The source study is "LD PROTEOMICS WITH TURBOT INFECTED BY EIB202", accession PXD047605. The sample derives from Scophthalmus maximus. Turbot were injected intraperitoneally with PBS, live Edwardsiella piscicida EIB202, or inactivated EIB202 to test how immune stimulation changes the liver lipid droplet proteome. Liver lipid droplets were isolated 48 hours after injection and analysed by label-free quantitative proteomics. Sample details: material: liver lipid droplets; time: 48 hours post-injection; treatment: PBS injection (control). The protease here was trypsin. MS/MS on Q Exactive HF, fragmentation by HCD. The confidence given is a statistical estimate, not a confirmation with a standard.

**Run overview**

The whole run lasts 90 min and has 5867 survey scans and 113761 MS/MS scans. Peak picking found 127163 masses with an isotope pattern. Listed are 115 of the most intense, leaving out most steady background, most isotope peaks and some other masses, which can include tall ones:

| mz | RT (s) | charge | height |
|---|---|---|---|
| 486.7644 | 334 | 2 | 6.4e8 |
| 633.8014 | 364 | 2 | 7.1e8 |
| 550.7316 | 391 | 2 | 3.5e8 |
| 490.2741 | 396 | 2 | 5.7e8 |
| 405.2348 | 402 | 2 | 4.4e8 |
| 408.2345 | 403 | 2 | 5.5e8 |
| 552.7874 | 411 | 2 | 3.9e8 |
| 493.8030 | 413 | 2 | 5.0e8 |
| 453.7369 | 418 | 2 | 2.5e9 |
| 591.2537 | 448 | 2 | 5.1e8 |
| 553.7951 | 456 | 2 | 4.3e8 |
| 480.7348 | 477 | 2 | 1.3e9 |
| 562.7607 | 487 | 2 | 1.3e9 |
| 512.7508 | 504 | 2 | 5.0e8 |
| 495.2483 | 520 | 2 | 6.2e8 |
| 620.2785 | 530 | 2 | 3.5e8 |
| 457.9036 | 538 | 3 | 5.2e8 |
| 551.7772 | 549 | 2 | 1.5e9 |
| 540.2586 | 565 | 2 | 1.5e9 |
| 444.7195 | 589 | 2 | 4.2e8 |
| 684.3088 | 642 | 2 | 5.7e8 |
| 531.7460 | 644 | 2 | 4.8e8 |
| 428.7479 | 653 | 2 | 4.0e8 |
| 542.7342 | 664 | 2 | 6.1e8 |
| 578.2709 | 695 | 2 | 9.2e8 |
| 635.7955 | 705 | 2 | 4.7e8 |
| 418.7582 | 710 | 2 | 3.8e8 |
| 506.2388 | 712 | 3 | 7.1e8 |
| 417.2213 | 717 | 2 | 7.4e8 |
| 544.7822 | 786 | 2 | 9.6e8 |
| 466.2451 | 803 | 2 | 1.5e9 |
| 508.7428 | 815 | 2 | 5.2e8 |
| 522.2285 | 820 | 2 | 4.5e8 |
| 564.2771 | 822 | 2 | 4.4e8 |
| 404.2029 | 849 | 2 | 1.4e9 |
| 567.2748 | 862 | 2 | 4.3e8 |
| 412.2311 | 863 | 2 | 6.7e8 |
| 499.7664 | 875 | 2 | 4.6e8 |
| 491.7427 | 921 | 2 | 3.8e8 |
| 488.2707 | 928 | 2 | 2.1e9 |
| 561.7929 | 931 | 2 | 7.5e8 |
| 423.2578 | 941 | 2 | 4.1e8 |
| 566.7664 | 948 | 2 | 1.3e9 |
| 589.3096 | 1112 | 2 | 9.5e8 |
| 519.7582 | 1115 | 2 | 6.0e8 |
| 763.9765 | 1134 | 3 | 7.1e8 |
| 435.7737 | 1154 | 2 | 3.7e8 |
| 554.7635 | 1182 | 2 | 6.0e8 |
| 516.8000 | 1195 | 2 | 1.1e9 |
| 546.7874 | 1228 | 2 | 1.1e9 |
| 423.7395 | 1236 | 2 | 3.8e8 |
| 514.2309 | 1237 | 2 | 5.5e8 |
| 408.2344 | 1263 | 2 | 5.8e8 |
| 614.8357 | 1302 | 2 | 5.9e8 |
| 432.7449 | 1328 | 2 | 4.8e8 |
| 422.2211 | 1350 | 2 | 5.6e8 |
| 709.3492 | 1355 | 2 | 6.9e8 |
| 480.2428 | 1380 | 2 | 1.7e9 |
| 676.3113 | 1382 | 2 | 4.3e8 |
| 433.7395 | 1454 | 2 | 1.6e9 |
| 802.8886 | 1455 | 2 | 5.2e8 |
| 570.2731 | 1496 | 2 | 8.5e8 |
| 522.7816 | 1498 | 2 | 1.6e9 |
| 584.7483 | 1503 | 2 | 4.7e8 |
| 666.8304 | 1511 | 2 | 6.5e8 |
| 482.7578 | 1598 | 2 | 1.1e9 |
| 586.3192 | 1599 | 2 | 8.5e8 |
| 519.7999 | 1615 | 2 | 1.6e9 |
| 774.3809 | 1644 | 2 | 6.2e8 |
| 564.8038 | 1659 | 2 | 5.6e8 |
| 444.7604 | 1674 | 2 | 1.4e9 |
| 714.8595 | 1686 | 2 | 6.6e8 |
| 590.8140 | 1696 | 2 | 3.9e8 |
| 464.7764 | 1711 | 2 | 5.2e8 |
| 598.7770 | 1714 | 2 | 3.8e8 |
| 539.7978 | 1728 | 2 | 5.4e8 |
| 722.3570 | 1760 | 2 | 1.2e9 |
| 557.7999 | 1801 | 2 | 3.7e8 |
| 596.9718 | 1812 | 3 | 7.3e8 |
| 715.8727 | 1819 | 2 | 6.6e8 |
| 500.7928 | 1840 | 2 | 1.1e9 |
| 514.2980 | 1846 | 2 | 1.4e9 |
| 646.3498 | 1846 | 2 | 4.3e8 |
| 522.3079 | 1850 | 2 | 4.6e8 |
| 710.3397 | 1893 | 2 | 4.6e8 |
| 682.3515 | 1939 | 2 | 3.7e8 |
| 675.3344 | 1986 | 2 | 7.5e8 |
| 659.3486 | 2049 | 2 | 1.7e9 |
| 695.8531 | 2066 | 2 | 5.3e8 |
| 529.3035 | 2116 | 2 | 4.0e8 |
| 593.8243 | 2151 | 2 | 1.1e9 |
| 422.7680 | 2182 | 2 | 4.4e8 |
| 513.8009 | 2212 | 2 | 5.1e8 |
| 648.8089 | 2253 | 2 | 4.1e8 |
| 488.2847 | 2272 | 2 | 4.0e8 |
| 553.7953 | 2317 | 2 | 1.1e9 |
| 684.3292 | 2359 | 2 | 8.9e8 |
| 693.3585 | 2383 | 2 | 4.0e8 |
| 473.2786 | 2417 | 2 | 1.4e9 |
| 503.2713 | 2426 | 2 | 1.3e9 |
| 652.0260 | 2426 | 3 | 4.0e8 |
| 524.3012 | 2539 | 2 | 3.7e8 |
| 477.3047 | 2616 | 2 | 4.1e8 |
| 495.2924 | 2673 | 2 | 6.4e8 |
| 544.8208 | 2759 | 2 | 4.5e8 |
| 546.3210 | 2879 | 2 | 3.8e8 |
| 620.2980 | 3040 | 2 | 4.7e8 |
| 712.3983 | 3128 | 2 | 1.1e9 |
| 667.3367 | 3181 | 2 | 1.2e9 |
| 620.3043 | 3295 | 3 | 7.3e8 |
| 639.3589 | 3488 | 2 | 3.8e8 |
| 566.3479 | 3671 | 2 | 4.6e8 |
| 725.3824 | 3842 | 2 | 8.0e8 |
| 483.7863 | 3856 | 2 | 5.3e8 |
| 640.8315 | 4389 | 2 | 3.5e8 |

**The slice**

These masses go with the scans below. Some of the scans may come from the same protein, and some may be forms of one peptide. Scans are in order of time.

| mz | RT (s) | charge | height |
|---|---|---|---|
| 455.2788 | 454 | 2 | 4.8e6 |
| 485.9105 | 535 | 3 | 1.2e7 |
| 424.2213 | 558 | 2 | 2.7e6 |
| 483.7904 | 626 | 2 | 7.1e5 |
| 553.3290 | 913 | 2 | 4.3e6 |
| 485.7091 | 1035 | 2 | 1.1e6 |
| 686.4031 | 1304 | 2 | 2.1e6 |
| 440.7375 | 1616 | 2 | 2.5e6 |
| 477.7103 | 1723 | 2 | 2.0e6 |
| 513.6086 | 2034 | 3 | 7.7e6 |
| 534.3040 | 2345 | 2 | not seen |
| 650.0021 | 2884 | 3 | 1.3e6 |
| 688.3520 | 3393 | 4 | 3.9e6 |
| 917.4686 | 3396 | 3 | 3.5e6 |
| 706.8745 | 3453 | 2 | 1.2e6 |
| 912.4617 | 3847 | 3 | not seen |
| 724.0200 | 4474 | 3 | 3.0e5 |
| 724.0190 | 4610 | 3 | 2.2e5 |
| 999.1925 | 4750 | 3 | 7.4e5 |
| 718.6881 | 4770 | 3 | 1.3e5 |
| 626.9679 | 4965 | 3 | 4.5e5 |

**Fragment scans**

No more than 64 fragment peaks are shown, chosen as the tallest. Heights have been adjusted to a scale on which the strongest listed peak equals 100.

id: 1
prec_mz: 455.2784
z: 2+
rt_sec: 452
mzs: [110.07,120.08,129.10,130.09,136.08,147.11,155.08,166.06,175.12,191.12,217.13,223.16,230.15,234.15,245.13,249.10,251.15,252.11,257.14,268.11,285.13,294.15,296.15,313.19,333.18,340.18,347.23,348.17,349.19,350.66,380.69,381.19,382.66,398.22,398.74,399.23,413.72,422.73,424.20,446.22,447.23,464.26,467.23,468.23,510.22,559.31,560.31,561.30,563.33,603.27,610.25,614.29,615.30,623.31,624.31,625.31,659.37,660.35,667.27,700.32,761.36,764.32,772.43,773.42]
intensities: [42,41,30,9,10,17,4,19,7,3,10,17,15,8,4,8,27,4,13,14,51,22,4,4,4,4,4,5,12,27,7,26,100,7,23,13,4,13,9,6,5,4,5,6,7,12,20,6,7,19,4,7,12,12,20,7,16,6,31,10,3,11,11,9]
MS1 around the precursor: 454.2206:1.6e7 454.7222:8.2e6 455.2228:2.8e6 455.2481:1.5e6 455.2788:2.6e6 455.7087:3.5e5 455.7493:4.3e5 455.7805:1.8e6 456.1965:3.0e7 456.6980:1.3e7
Hits:
1) LHNVVISK 99%
From: NADH dehydrogenase [ubiquinone] 1 alpha subcomplex subunit 9, mitochondrial (ndufa9a, A0A8D3AJG4)
Ions assigned:
Imm-H: 110.07
y1-H2O: 129.10
y1-NH3: 130.09
y1: 147.11
a2: 223.16
y2: 234.15
b2: 251.15
y3: 347.23
b3-NH3: 348.17
y7++: 398.74
b4: 464.26
b5: 563.33

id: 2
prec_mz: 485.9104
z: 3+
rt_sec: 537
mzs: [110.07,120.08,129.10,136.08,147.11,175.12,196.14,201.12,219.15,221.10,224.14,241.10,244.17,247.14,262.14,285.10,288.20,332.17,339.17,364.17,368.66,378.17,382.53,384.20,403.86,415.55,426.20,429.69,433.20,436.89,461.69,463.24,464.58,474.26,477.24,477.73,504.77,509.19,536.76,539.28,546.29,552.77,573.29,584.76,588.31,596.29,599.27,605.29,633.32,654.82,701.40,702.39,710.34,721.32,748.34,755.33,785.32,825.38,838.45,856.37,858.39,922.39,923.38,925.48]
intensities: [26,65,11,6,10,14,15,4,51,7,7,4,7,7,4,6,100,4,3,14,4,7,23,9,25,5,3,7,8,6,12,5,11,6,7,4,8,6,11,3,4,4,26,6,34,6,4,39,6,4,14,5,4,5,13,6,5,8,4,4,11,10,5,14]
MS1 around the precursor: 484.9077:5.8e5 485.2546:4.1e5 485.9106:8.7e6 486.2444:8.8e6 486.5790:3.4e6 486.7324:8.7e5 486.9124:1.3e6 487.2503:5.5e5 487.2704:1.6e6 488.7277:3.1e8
Hits:
1) FVHM(ox)SHLNADIR 99%
From: NADH dehydrogenase [ubiquinone] 1 alpha subcomplex subunit 9, mitochondrial (ndufa9a, A0A8D3AJG4)
Ions assigned:
Imm-H: 110.07
Imm-F: 120.08
y1: 175.12
a2: 219.15
b2: 247.14
HM(ox) internal: 285.10
y2: 288.20
b6++: 378.17
b3: 384.20
y10+++: 403.86
y11+++: 436.89
y8++: 463.24
parent-CH4SO+++: 464.58
y4: 474.26
HM(ox)SH internal: 509.19
y9++: 536.76
y10-CH4SO++: 573.29
b10++: 584.76
y5: 588.31
y10-H2O++: 596.29
y10++: 605.29
y11++: 654.82
y6: 701.40
b6: 755.33
y7: 838.45
y8: 925.48

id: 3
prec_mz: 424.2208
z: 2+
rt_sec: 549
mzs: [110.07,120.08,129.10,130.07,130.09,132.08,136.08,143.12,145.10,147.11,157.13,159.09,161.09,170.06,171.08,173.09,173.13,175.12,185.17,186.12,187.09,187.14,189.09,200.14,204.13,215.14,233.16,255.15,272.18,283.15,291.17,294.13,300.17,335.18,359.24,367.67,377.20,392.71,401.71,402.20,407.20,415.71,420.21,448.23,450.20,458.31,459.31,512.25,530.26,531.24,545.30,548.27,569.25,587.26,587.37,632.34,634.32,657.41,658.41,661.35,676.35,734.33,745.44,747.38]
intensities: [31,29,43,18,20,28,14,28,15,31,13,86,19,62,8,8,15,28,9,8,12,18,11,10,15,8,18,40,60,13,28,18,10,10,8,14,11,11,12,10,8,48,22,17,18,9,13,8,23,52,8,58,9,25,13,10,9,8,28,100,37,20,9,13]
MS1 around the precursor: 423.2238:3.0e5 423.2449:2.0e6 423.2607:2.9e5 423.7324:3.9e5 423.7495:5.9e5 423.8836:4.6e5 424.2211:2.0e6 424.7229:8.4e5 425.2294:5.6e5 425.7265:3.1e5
Hits:
1) WLQESGK 99%
From: Host cell factor 1 (hcfc1a, A0A8D3ASL6)
Ions assigned:
y1-H2O: 129.10
y1-NH3: 130.09
y1: 147.11
Imm-W: 159.09
y2-H2O: 186.12
y2: 204.13
a2: 272.18
y3: 291.17
b2: 300.17
y4-H2O: 402.20
parent-NH3++: 415.71
y4: 420.21
y5-H2O: 530.26
y5-NH3: 531.24
y5: 548.27
y6: 661.35

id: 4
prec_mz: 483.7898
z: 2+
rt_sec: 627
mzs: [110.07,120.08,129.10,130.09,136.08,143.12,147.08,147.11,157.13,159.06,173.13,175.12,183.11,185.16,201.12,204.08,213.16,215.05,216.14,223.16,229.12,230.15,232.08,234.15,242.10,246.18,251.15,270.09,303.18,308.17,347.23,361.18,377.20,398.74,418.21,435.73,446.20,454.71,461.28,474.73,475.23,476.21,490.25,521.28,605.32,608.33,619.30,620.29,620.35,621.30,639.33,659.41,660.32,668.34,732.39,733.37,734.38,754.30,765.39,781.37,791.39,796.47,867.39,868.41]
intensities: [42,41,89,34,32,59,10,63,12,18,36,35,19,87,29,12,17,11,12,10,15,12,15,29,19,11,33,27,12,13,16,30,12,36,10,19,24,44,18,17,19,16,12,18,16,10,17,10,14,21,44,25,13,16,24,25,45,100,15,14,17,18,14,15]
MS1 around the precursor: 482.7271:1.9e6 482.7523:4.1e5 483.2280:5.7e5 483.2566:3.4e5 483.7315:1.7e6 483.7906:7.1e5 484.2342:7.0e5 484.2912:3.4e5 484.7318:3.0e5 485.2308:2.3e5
Against scan 1, this peptide measures about 57.02 Da heavier. The peaks in common include that scan's y1, y2, y3 and y7++. Shifted by that mass: scan 1's b2 to 308.17, b4 to 521.28, b5 to 620.35.
Hits:
1) (cam)-LHNVVISK 85%
From: NADH dehydrogenase [ubiquinone] 1 alpha subcomplex subunit 9, mitochondrial (ndufa9a, A0A8D3AJG4)
Ions assigned:
Imm-H: 110.07
y1-H2O: 129.10
y1-NH3: 130.09
a1: 143.12
y1: 147.11
y2-H2O: 216.14
y2: 234.15
b2: 308.17
y3: 347.23
y7++: 398.74
b4: 521.28
b5: 620.35
y6: 659.41
y7: 796.47

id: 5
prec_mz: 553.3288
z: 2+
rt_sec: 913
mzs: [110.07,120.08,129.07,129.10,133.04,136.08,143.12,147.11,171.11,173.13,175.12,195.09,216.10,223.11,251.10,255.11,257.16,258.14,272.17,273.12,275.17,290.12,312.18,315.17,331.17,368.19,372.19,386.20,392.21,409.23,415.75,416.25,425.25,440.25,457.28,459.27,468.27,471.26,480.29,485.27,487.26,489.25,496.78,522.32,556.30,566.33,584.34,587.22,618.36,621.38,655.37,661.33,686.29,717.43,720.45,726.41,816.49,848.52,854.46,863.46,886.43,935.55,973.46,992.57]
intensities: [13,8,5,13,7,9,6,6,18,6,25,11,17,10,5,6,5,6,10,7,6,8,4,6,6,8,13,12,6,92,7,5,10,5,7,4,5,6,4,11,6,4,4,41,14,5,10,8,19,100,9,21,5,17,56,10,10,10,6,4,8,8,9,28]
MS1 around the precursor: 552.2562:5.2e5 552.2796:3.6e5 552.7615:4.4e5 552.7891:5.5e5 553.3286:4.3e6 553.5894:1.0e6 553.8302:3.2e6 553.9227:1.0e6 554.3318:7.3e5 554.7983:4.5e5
Hits:
1) IGSQVVIPHR 99%
From: NADH dehydrogenase [ubiquinone] 1 alpha subcomplex subunit 9, mitochondrial (ndufa9a, A0A8D3AJG4)
Ions assigned:
Imm-H: 110.07
a2: 143.12
b2: 171.11
y1: 175.12
SQ internal: 216.10
GSQ-H2O internal: 255.11
b3: 258.14
GSQ internal: 273.12
y2: 312.18
SQV internal: 315.17
b4-H2O: 368.19
GSQV internal: 372.19
b4: 386.20
y3-NH3: 392.21
y3: 409.23
y7-NH3++: 416.25
a5: 457.28
y8-H2O++: 459.27
y8++: 468.27
b5: 485.27
y9++: 496.78
y4: 522.32
b6-H2O: 566.33
b6: 584.34
y5: 621.38
y6: 720.45
y7: 848.52
y8: 935.55
y9: 992.57

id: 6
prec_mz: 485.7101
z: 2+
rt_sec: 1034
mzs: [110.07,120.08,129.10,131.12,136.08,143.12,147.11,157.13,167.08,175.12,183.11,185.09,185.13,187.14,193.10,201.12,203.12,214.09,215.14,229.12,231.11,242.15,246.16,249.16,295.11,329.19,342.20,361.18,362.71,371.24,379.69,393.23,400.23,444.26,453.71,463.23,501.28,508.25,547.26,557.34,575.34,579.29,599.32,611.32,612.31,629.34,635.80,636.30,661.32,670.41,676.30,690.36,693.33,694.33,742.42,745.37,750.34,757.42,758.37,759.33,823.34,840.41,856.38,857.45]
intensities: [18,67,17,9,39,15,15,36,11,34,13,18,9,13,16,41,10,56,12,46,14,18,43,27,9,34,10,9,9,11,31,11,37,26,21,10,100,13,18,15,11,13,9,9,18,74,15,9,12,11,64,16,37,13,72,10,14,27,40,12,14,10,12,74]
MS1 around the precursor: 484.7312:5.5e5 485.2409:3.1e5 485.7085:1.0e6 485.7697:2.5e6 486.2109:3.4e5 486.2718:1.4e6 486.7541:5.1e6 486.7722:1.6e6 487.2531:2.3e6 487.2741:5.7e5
Hits:
1) FM(ox)EWDAR 99%
From: NADH dehydrogenase [ubiquinone] 1 alpha subcomplex subunit 9, mitochondrial (ndufa9a, A0A8D3AJG4)
Ions assigned:
Imm-F: 120.08
y1: 175.12
b2-CH4SO: 231.11
y2: 246.16
b2: 295.11
y3: 361.18
parent-CH4SO++: 453.71
y4: 547.26
y5: 676.30
y6: 823.34

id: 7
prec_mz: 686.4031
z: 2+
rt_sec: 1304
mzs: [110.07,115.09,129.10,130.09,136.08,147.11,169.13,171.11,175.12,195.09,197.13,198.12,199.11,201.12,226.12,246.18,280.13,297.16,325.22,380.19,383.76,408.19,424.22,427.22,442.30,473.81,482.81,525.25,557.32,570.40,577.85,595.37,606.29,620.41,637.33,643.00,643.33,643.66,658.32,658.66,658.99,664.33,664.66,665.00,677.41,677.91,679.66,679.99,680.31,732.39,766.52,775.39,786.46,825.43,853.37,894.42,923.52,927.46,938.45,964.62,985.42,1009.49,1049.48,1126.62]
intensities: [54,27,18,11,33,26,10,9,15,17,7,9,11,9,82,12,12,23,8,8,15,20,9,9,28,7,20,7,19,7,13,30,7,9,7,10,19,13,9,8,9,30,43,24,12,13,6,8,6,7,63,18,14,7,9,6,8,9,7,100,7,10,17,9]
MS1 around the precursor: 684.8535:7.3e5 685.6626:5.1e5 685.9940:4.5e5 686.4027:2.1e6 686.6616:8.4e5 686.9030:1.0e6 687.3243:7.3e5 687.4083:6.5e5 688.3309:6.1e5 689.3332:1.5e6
Hits:
1) (pyro)-QAPQPTPVKPVVK 99%
From: Host cell factor 1 (hcfc1a, A0A8D3ASL6)
Ions assigned:
y1-H2O: 129.10
y1-NH3: 130.09
y1: 147.11
y2: 246.18
b3: 280.13
APQ internal: 297.16
PVK internal: 325.22
a4: 380.19
y7++: 383.76
b4: 408.19
PQPT internal: 424.22
y4: 442.30
y9-H2O++: 473.81
y9++: 482.81
y5: 570.40
y11++: 595.37
b6: 606.29
PVKPVV internal: 620.41
y7: 766.52
y9: 964.62
b11: 1126.62
Probably mixed in: HGM(ox)WGSALEM(ox)HTKPWVR, 3+, precursor 685.66. Ions: y1 175.12, b2 195.09, y4 557.32, y6 786.46, y7 923.52, b9 985.42

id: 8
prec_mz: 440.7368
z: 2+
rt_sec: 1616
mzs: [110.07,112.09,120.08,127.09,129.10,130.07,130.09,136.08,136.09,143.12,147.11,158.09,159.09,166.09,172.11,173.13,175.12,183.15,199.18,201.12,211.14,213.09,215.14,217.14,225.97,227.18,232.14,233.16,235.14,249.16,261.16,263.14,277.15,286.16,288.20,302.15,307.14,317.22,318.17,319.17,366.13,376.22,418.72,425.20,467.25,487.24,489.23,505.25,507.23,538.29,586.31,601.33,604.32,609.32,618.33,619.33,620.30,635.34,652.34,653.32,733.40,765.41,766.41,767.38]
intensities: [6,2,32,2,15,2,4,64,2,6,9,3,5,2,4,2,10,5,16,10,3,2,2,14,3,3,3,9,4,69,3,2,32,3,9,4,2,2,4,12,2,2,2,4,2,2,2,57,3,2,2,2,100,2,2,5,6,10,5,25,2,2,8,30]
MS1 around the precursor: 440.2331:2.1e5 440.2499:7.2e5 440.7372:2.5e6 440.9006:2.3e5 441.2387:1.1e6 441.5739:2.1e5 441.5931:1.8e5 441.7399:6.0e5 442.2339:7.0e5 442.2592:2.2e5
Hits:
1) LYVWSGR 99%
From: Host cell factor 1 (hcfc1a, A0A8D3ASL6)
Ions assigned:
Imm-R-NH3: 112.09
Imm-Y: 136.08
y1-NH3: 158.09
Imm-W: 159.09
y1: 175.12
y2: 232.14
YV-CO internal: 235.14
a2: 249.16
YV internal: 263.14
b2: 277.15
VW internal: 286.16
y3-NH3: 302.15
y3: 319.17
b3: 376.22
y4-H2O: 487.24
y4: 505.25
y5-H2O: 586.31
y5: 604.32
y6: 767.38

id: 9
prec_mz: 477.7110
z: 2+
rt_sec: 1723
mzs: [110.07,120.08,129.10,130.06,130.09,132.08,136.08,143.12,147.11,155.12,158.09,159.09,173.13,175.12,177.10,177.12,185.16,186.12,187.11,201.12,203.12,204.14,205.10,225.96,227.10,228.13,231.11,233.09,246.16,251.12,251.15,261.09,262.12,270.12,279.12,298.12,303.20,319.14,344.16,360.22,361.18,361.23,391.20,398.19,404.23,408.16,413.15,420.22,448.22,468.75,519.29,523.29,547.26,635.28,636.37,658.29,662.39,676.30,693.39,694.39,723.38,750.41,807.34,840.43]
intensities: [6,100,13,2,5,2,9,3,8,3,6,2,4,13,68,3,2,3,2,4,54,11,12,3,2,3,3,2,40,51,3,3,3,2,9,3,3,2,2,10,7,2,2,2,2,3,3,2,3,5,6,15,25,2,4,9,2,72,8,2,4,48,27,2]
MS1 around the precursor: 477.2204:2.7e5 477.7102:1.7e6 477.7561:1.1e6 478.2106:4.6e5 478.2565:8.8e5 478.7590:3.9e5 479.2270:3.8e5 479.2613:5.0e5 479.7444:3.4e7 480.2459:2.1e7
Relative to scan 6, this peptide measures about 16.00 Da lighter. Recurring here: that scan's y1, y2, y3, y4 and y5. Moved by the same mass: that scan's b2 to 279.12, y6 to 807.34.
Hits:
1) FMEWDAR 99%
From: NADH dehydrogenase [ubiquinone] 1 alpha subcomplex subunit 9, mitochondrial (ndufa9a, A0A8D3AJG4)
Ions assigned:
Imm-F: 120.08
y1-NH3: 158.09
Imm-W: 159.09
y1: 175.12
ME-CO internal: 233.09
y2: 246.16
a2: 251.12
ME internal: 261.09
b2: 279.12
y3-NH3: 344.16
y3: 361.18
b3: 408.16
y4: 547.26
y5-H2O: 658.29
y5: 676.30
y6: 807.34

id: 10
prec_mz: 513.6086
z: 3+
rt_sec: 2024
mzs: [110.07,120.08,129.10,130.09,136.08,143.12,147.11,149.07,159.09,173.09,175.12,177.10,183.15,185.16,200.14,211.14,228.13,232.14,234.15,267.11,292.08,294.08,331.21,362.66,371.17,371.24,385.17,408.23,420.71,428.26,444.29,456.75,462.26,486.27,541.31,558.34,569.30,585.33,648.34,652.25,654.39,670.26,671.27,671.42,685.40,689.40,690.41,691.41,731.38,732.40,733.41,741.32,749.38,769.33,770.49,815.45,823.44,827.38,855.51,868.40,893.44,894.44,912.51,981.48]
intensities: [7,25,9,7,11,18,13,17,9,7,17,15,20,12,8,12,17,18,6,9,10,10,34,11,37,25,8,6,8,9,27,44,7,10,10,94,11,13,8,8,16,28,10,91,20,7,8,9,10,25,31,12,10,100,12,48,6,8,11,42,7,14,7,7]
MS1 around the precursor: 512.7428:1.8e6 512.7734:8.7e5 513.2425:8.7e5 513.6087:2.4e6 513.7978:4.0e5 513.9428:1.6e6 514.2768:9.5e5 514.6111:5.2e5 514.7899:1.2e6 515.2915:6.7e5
Hits:
1) AMEHSNVVINLVGR 99%
From: NADH dehydrogenase [ubiquinone] 1 alpha subcomplex subunit 9, mitochondrial (ndufa9a, A0A8D3AJG4)
Ions assigned:
Imm-H: 110.07
y1: 175.12
IN-CO internal: 200.14
IN internal: 228.13
y2: 232.14
y3: 331.21
b7++: 385.17
y4: 444.29
y5-NH3: 541.31
y5: 558.34
b6-H2O: 652.25
y6-NH3: 654.39
b6: 670.26
y6: 671.42
b7: 769.33
y7: 770.49
b8: 868.40
b9: 981.48
Probably mixed in: MC(cam)FVDPVR, 2+, precursor 512.24. Ions: b2 292.08, y3 371.24, y4 486.27, y5 585.33, y6 732.40

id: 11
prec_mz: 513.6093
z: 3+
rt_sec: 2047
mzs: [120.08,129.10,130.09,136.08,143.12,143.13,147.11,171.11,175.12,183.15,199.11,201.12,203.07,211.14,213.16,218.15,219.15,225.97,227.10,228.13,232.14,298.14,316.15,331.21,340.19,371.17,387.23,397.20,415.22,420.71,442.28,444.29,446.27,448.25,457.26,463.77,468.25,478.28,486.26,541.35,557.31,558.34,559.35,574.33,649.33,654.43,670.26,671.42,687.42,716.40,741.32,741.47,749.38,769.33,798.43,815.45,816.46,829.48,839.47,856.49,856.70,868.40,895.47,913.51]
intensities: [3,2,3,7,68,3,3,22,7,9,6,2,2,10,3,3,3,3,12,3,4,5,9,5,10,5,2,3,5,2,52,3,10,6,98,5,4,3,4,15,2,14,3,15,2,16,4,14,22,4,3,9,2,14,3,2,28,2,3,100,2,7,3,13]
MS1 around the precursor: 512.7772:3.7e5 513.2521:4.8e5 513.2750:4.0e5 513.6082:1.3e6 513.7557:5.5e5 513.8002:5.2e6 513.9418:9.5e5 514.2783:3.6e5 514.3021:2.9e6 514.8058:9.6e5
Same precursor as scan 10 and at about the same time. Shared peaks include that scan's b7, b8, y1, y2, y3, y4, y5 and y6.
Hits:
1) AMEHSNVVINLVGR 90%
From: NADH dehydrogenase [ubiquinone] 1 alpha subcomplex subunit 9, mitochondrial (ndufa9a, A0A8D3AJG4)
Ions assigned:
y1: 175.12
y2: 232.14
y3: 331.21
y4: 444.29
y5: 558.34
b6: 670.26
y6: 671.42
b7: 769.33
b8: 868.40
Probably mixed in: AVDSLVPIGR, 2+, precursor 513.80. Ions: b2 171.11, y4 442.28, b5 486.26, y5 541.35, y6 654.43, y7 741.47, y8 856.49

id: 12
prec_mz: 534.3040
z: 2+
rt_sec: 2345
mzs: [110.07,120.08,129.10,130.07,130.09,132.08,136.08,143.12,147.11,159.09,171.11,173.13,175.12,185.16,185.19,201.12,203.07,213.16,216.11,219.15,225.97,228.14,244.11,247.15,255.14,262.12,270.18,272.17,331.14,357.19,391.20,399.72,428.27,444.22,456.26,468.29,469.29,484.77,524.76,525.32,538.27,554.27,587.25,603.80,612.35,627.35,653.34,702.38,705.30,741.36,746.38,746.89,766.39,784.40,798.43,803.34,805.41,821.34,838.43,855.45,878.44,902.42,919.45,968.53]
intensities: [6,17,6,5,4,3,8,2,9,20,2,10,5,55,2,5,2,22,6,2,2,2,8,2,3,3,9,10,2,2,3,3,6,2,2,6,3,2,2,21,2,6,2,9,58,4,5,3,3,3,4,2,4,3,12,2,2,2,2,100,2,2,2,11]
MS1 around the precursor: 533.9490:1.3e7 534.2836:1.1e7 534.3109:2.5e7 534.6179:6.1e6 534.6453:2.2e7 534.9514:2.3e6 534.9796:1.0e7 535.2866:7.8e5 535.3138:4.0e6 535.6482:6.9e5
Hits:
1) VLGWSGPVPR 99%
From: Host cell factor 1 (hcfc1a, A0A8D3ASL6)
Ions assigned:
LG-CO internal: 143.12
Imm-W: 159.09
LG internal: 171.11
y1: 175.12
a2: 185.16
b2: 213.16
GW-CO internal: 216.11
GW internal: 244.11
y2-NH3: 255.14
b3: 270.18
y2: 272.17
GWS internal: 331.14
LGW internal: 357.19
y7-NH3++: 391.20
y7++: 399.72
a4: 428.27
LGWS internal: 444.22
b4: 456.26
y4: 468.29
y9++: 484.77
y5: 525.32
y6: 612.35
y7: 798.43
y8-NH3: 838.43
y8: 855.45
y9: 968.53

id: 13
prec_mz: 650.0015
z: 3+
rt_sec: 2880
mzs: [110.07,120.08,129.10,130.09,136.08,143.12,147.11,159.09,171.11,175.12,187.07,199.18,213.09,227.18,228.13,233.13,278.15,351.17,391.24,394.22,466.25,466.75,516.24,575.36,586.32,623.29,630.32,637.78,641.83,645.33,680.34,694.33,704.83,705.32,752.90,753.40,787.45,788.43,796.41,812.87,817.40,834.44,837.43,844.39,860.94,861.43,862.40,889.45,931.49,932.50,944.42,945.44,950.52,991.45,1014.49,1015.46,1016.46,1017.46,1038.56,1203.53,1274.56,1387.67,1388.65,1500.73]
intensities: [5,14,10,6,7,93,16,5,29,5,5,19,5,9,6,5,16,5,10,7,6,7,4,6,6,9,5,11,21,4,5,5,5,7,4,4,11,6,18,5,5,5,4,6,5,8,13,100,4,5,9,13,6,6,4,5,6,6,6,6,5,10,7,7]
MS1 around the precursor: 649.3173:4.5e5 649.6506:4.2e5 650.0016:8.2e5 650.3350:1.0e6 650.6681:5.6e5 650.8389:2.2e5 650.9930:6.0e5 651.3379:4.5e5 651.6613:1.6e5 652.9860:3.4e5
Hits:
1) AVGESAVRDEFPDAIIMK 99%
From: NADH dehydrogenase [ubiquinone] 1 alpha subcomplex subunit 9, mitochondrial (ndufa9a, A0A8D3AJG4)
Ions assigned:
Imm-F: 120.08
y1-H2O: 129.10
y1-NH3: 130.09
a2: 143.12
y1: 147.11
b2: 171.11
GE internal: 187.07
II-CO internal: 199.18
PD internal: 213.09
II internal: 227.18
b3: 228.13
y2: 278.15
y3: 391.24
y7++: 394.22
y5: 575.36
y13++: 752.90
y13++ 13C: 753.40
y7: 787.45
y14++: 796.41
y15++: 860.94
y15++ 13C: 861.43
y16++: 889.45
b10: 1014.49

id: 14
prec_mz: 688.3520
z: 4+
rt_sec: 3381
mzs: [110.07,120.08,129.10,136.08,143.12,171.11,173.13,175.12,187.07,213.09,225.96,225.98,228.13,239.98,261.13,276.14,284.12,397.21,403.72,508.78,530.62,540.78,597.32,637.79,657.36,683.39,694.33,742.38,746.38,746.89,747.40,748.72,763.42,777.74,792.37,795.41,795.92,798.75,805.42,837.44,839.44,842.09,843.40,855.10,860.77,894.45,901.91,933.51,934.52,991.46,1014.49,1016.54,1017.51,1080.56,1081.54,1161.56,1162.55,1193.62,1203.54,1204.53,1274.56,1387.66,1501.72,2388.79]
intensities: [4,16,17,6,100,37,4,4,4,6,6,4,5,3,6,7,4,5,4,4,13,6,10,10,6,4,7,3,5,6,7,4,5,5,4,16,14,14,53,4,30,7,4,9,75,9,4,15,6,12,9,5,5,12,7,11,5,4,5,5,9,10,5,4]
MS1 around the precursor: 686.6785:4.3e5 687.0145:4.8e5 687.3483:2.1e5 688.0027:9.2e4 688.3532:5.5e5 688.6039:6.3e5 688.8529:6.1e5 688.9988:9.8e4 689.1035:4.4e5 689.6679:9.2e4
Compared with scan 13, this peptide measures about 802.40 Da heavier. Shared peaks include that scan's b2, b3 and b10. Shifted by that mass, divided by the ion's charge: that scan's y2 to 1080.56 (y9 here), y3 to 1193.62 (y10 here), y7++ to 795.41 (y14++ here).
Hits:
1) AVGESAVRDEFPDAIIM(ox)KPSEIFGR 90%
From: NADH dehydrogenase [ubiquinone] 1 alpha subcomplex subunit 9, mitochondrial (ndufa9a, A0A8D3AJG4)
Ions assigned:
Imm-F: 120.08
a2: 143.12
b2: 171.11
y1: 175.12
GE internal: 187.07
PD internal: 213.09
b3: 228.13
IM(ox) internal: 261.13
M(ox)K internal: 276.14
PDA internal: 284.12
PDAI internal: 397.21
y9-CH4SO++: 508.78
y14+++: 530.62
y9++: 540.78
y10++: 597.32
y13++: 746.89
y13++ 13C: 747.40
y14-CH4SO++: 763.42
y14++: 795.41
y21+++: 798.75
y7: 805.42
y23+++: 860.77
y8: 933.51
b10: 1014.49
y9: 1080.56
b11: 1161.56
y10: 1193.62

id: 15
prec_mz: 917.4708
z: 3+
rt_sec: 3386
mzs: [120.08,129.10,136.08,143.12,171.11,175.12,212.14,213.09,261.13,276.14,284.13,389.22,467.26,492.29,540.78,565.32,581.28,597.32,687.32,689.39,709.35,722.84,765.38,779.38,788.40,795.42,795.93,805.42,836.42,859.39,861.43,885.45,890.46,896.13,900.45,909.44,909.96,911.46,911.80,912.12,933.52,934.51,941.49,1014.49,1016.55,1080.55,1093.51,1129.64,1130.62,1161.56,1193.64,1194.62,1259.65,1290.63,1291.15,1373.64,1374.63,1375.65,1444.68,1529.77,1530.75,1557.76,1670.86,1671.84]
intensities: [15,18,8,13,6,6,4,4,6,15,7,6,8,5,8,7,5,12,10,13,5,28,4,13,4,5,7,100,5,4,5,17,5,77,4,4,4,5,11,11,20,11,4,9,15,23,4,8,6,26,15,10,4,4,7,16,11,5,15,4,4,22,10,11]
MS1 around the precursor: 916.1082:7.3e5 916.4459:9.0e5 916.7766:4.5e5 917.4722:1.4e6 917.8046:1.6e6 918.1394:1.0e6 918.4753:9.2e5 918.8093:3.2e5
Same neutral mass as scan 14, in a different charge state and at about the same time. Recurring here: scan 14's y1, y7, y8, y9, y9++, y10, y10++ and y14++.
Hits:
1) AVGESAVRDEFPDAIIM(ox)KPSEIFGR 90%
From: NADH dehydrogenase [ubiquinone] 1 alpha subcomplex subunit 9, mitochondrial (ndufa9a, A0A8D3AJG4)
Ions assigned:
Imm-F: 120.08
a2: 143.12
b2: 171.11
y1: 175.12
PD internal: 213.09
IM(ox) internal: 261.13
M(ox)K internal: 276.14
PDA internal: 284.13
IM(ox)K internal: 389.22
y8++: 467.26
y4: 492.29
y9++: 540.78
y10-CH4SO++: 565.32
b11++: 581.28
y10++: 597.32
b13++: 687.32
y12++: 689.39
b14++: 722.84
b15++: 779.38
y7-NH3: 788.40
y14++: 795.42
y14++ 13C: 795.93
y7: 805.42
b9: 885.45
parent-CH4SO+++: 896.13
b17-H2O++: 900.45
b17++: 909.44
parent-H2O+++: 911.46
parent-NH3+++: 911.80
y8: 933.52
b10: 1014.49
y9-CH4SO: 1016.55
y9: 1080.55
y10-CH4SO: 1129.64
b11: 1161.56
y10: 1193.64
y23++: 1290.63
b13: 1373.64
b14: 1444.68
a15: 1529.77
b15: 1557.76
b16: 1670.86

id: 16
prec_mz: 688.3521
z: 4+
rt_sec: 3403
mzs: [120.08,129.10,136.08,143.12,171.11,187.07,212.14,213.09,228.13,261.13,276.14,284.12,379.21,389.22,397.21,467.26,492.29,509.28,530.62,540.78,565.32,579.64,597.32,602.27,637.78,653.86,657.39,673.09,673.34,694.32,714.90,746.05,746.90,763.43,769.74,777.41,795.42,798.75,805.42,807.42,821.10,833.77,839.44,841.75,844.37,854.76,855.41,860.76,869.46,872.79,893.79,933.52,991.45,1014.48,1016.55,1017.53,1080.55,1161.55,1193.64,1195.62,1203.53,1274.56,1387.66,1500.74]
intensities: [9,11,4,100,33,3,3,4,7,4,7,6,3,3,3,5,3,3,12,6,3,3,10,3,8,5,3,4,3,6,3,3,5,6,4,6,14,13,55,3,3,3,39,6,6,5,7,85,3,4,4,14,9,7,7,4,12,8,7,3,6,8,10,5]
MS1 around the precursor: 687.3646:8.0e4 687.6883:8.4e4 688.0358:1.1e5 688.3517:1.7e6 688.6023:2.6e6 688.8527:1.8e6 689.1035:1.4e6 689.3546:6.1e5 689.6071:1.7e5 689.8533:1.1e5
The same precursor as scan 14 and at about the same time. Recurring here: scan 14's y9++, y10, y10++, y13++, y14++, y14+++, y21+++ and y23+++.
Hits:
1) AVGESAVRDEFPDAIIM(ox)KPSEIFGR 99%
From: NADH dehydrogenase [ubiquinone] 1 alpha subcomplex subunit 9, mitochondrial (ndufa9a, A0A8D3AJG4)
Ions assigned:
Imm-F: 120.08
a2: 143.12
b2: 171.11
GE internal: 187.07
PD internal: 213.09
b3: 228.13
IM(ox) internal: 261.13
M(ox)K internal: 276.14
PDA internal: 284.12
y3: 379.21
IM(ox)K internal: 389.22
PDAI internal: 397.21
y8++: 467.26
y4: 492.29
y14+++: 530.62
y9++: 540.78
y10-CH4SO++: 565.32
y15+++: 579.64
y10++: 597.32
y11++: 653.86
y13-CH4SO++: 714.90
y19+++: 746.05
y13++: 746.90
y14-CH4SO++: 763.43
y20+++: 769.74
y14++: 795.42
y21+++: 798.75
y7: 805.42
y22+++: 841.75
y23+++: 860.76
y24+++: 893.79
y8: 933.52
b10: 1014.48
y9: 1080.55
b11: 1161.55
y10: 1193.64

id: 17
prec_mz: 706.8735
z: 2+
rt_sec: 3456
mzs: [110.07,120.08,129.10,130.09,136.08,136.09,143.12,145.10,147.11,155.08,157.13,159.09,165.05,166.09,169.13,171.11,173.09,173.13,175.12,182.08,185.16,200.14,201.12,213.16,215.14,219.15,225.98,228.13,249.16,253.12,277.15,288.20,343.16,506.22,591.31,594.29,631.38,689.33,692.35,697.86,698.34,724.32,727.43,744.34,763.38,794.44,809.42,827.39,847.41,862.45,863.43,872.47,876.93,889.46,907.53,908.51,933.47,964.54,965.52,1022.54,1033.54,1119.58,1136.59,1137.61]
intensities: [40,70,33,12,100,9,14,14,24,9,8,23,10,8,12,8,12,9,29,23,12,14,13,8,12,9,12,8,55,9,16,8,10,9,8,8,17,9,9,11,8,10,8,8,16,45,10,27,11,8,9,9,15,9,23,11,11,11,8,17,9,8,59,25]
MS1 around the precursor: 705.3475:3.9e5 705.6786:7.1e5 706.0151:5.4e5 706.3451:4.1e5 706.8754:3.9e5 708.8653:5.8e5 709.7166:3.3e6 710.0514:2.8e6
Hits:
1) YLNDLYTLELR 99%
From: Host cell factor 1 (hcfc1a, A0A8D3ASL6)
Ions assigned:
Imm-Y: 136.08
y1: 175.12
a2: 249.16
b2: 277.15
y2: 288.20
LND internal: 343.16
b4: 506.22
y5: 631.38
y6: 794.44
y9-NH3: 1119.58
y9: 1136.59

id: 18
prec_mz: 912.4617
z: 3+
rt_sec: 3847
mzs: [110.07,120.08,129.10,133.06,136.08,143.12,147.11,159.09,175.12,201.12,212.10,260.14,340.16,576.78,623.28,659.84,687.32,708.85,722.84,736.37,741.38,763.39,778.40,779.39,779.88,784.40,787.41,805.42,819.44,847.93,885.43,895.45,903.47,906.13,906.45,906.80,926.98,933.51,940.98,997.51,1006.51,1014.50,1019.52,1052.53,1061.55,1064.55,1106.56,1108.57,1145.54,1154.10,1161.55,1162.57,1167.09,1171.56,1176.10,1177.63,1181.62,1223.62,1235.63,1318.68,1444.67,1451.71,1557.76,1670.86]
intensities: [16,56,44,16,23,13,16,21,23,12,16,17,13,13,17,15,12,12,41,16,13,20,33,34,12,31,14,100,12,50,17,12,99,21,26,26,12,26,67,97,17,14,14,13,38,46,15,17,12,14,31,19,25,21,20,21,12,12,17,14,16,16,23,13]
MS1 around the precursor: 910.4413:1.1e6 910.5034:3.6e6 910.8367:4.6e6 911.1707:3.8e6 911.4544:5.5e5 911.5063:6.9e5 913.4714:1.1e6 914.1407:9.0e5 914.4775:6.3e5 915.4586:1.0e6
Hits:
1) AVGESAVRDEFPDAIIMKPSEIFGR picked at isotope +1 90%
From: NADH dehydrogenase [ubiquinone] 1 alpha subcomplex subunit 9, mitochondrial (ndufa9a, A0A8D3AJG4)
Ions assigned:
Imm-F: 120.08
a2: 143.12
y1: 175.12
b13++: 687.32
b14++: 722.84
y14-H2O++: 778.40
b15++: 779.39
y14++: 787.41
y7: 805.42
b9: 885.43
parent-H2O+++: 906.13
parent-NH3+++: 906.45
y8: 933.51
b10: 1014.50
y18-NH3++: 1052.53
y9: 1064.55
b11: 1161.55
y10: 1177.63
b14: 1444.67
b15: 1557.76
b16: 1670.86

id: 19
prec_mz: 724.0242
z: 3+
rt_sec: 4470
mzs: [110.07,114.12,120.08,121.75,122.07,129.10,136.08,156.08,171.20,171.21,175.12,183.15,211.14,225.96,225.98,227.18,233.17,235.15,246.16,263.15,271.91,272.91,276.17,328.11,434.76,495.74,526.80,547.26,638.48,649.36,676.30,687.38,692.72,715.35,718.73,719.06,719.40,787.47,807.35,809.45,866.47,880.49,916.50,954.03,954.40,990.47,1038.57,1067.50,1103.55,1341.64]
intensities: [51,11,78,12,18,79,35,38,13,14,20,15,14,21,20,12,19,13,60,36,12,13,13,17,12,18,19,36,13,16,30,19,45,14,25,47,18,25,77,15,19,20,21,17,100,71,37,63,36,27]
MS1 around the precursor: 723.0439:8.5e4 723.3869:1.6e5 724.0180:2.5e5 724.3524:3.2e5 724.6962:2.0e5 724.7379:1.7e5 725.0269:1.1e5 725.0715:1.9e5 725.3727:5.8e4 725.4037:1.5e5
Against scan 6, this peptide measures about 1199.65 Da heavier. Shared peaks include scan 6's y1, y2, y4 and y5.
Hits:
1) FKPM(ox)GDLGQILFMEWDAR 95%
From: NADH dehydrogenase [ubiquinone] 1 alpha subcomplex subunit 9, mitochondrial (ndufa9a, A0A8D3AJG4)
Ions assigned:
Imm-F: 120.08
y1: 175.12
IL internal: 227.18
y2: 246.16
b2: 276.17
b9++: 495.74
y4: 547.26
y5: 676.30
y6: 807.35
b9: 990.47
y8: 1067.50
b10: 1103.55

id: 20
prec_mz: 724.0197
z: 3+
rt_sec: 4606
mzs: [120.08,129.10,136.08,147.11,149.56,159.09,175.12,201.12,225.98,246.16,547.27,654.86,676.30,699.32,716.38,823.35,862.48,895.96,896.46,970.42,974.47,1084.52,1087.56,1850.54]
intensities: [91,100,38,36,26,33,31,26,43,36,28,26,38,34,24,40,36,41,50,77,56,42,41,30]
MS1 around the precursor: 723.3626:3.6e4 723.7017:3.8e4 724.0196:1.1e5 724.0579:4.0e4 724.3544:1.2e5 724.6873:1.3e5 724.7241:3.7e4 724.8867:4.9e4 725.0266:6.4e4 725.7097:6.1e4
The same precursor as scan 19, but 2 min later. A modification may sit on another residue here, which would move the fragments between the two sites. Recurring here: scan 19's y1, y2 and y4.
Hits:
1) FKPMGDLGQILFM(ox)EWDAR 85%
From: NADH dehydrogenase [ubiquinone] 1 alpha subcomplex subunit 9, mitochondrial (ndufa9a, A0A8D3AJG4)
Ions assigned:
Imm-F: 120.08
Imm-W: 159.09
y1: 175.12
y2: 246.16
y4: 547.27
b6: 676.30
y6: 823.35
y7: 970.42
b9: 974.47
b10: 1087.56

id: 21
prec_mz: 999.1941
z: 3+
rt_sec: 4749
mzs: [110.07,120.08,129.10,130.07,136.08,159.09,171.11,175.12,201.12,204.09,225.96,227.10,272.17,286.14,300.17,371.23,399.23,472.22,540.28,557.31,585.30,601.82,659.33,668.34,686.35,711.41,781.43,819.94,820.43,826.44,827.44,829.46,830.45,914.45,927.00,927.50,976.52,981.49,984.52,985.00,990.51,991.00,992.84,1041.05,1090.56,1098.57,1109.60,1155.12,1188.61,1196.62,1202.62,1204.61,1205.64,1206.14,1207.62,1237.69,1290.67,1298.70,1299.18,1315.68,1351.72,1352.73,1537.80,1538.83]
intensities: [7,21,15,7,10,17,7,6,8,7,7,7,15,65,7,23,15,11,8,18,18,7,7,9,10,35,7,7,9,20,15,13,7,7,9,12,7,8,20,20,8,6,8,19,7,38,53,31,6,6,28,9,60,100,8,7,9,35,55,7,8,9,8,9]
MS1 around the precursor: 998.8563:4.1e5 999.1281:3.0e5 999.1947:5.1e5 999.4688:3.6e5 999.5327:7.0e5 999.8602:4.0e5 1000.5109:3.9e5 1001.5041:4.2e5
Hits:
1) LGDLWTLDIDTLTWNKPSVN(deam)GTAPLPR picked at isotope +1 90%
From: Host cell factor 1 (hcfc1a, A0A8D3ASL6)
Ions assigned:
Imm-W: 159.09
b2: 171.11
y1: 175.12
y2: 272.17
b3: 286.14
LW internal: 300.17
a4: 371.23
b4: 399.23
GDLW internal: 472.22
a5: 557.31
b5: 585.30
b6-H2O: 668.34
b6: 686.35
y7: 711.41
b7-H2O: 781.43
y15++: 819.94
y15++ 13C: 820.43
y8: 826.44
b8: 914.45
y17++: 927.00
y17++ 13C: 927.50
y18++: 984.52
parent-H2O+++: 992.84
y19++: 1041.05
y20++: 1098.57
y11: 1109.60
y21++: 1155.12
y22-H2O++: 1196.62
y22++: 1205.64
y22++ 13C: 1206.14
y12: 1237.69
y13: 1351.72
y13 13C: 1352.73
y14: 1537.80

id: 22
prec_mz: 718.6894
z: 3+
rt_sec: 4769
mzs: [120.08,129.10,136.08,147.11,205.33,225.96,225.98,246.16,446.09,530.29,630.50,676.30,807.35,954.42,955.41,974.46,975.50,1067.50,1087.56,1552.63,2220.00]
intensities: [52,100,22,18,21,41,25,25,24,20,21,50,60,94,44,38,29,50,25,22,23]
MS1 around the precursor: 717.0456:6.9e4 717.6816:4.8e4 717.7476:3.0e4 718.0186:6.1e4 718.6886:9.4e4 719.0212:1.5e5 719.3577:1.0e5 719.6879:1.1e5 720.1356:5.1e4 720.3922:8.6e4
Compared with scan 20, this peptide measures about 15.99 Da lighter. The peaks in common include scan 20's b6, b9, b10 and y2. Moved by the same mass: that scan's y6 to 807.35, y7 to 954.42.
Hits:
1) FKPMGDLGQILFMEWDAR 90%
From: NADH dehydrogenase [ubiquinone] 1 alpha subcomplex subunit 9, mitochondrial (ndufa9a, A0A8D3AJG4)
Ions assigned:
Imm-F: 120.08
y2: 246.16
b6: 676.30
y6: 807.35
y7: 954.42
b9: 974.46
y8: 1067.50
b10: 1087.56

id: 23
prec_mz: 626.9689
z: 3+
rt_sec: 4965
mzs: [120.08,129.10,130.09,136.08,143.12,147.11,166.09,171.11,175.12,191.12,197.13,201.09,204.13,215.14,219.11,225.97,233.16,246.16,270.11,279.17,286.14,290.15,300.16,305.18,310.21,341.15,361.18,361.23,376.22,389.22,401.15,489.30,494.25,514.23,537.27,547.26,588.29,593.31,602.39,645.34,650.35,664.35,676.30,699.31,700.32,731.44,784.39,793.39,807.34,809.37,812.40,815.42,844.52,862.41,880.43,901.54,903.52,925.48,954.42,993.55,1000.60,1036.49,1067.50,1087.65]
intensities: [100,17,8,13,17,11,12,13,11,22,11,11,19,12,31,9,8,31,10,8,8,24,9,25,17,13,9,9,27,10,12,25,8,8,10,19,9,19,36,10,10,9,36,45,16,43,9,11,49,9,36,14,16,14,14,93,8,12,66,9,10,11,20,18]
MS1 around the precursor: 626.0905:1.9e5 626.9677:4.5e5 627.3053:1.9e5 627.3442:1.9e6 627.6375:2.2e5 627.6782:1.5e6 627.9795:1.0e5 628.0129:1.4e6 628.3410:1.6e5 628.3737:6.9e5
Relative to scan 22, the neutral mass is about 275.16 Da lighter. Shared peaks include scan 22's y2, y6, y7 and y8. Moved by the same mass: scan 22's b6 to 401.15 (b4 here), b9 to 699.31 (b7 here), b10 to 812.40 (b8 here).
Hits:
1) PMGDLGQILFMEWDAR 99%
From: NADH dehydrogenase [ubiquinone] 1 alpha subcomplex subunit 9, mitochondrial (ndufa9a, A0A8D3AJG4)
Ions assigned:
Imm-F: 120.08
y1: 175.12
y2: 246.16
y3: 361.18
b4: 401.15
b5: 514.23
y4: 547.26
y5: 676.30
b7: 699.31
y6: 807.34
b8: 812.40
b9: 925.48
y7: 954.42
y8: 1067.50

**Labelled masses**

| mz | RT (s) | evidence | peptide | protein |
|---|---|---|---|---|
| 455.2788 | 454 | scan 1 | LHNVVISK | ndufa9a |
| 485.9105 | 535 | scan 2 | FVHM(ox)SHLNADIR | ndufa9a |
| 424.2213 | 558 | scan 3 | WLQESGK | hcfc1a |
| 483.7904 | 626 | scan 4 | (cam)-LHNVVISK | ndufa9a |
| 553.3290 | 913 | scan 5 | IGSQVVIPHR | ndufa9a |
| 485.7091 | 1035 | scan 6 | FM(ox)EWDAR | ndufa9a |
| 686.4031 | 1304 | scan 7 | (pyro)-QAPQPTPVKPVVK | hcfc1a |
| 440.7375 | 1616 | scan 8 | LYVWSGR | hcfc1a |
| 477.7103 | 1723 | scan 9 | FMEWDAR | ndufa9a |
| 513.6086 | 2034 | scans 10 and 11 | AMEHSNVVINLVGR | ndufa9a |
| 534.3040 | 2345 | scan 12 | VLGWSGPVPR | hcfc1a |
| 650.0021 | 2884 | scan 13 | AVGESAVRDEFPDAIIMK | ndufa9a |
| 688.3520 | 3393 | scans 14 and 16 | AVGESAVRDEFPDAIIM(ox)KPSEIFGR | ndufa9a |
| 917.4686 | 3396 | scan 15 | AVGESAVRDEFPDAIIM(ox)KPSEIFGR | ndufa9a |
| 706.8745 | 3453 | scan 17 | YLNDLYTLELR | hcfc1a |
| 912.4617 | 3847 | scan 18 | AVGESAVRDEFPDAIIMKPSEIFGR picked at isotope +1 | ndufa9a |
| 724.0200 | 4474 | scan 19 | FKPM(ox)GDLGQILFMEWDAR | ndufa9a |
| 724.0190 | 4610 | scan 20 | FKPMGDLGQILFM(ox)EWDAR | ndufa9a |
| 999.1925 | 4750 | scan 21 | LGDLWTLDIDTLTWNKPSVN(deam)GTAPLPR picked at isotope +1 | hcfc1a |
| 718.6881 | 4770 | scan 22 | FKPMGDLGQILFMEWDAR | ndufa9a |
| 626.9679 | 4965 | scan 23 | PMGDLGQILFMEWDAR | ndufa9a |

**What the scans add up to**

- Scans 1, 2, 4, 5, 6, 9, 10, 11, 13, 14, 15, 16, 18, 19, 20, 22 and 23: 9 peptides of NADH dehydrogenase [ubiquinone] 1 alpha subcomplex subunit 9, mitochondrial (ndufa9a, A0A8D3AJG4). These scans cover residues 49-56, 89-98, 107-124, 132-145, 177-188 and 198-222 of its 391 residues.
- Scans 3, 7, 8, 12, 17 and 21: 6 peptides of Host cell factor 1 (hcfc1a, A0A8D3ASL6). These scans cover residues 27-36, 174-184, 234-260, 339-345, 1522-1534 and 1724-1730 of its 1760 residues.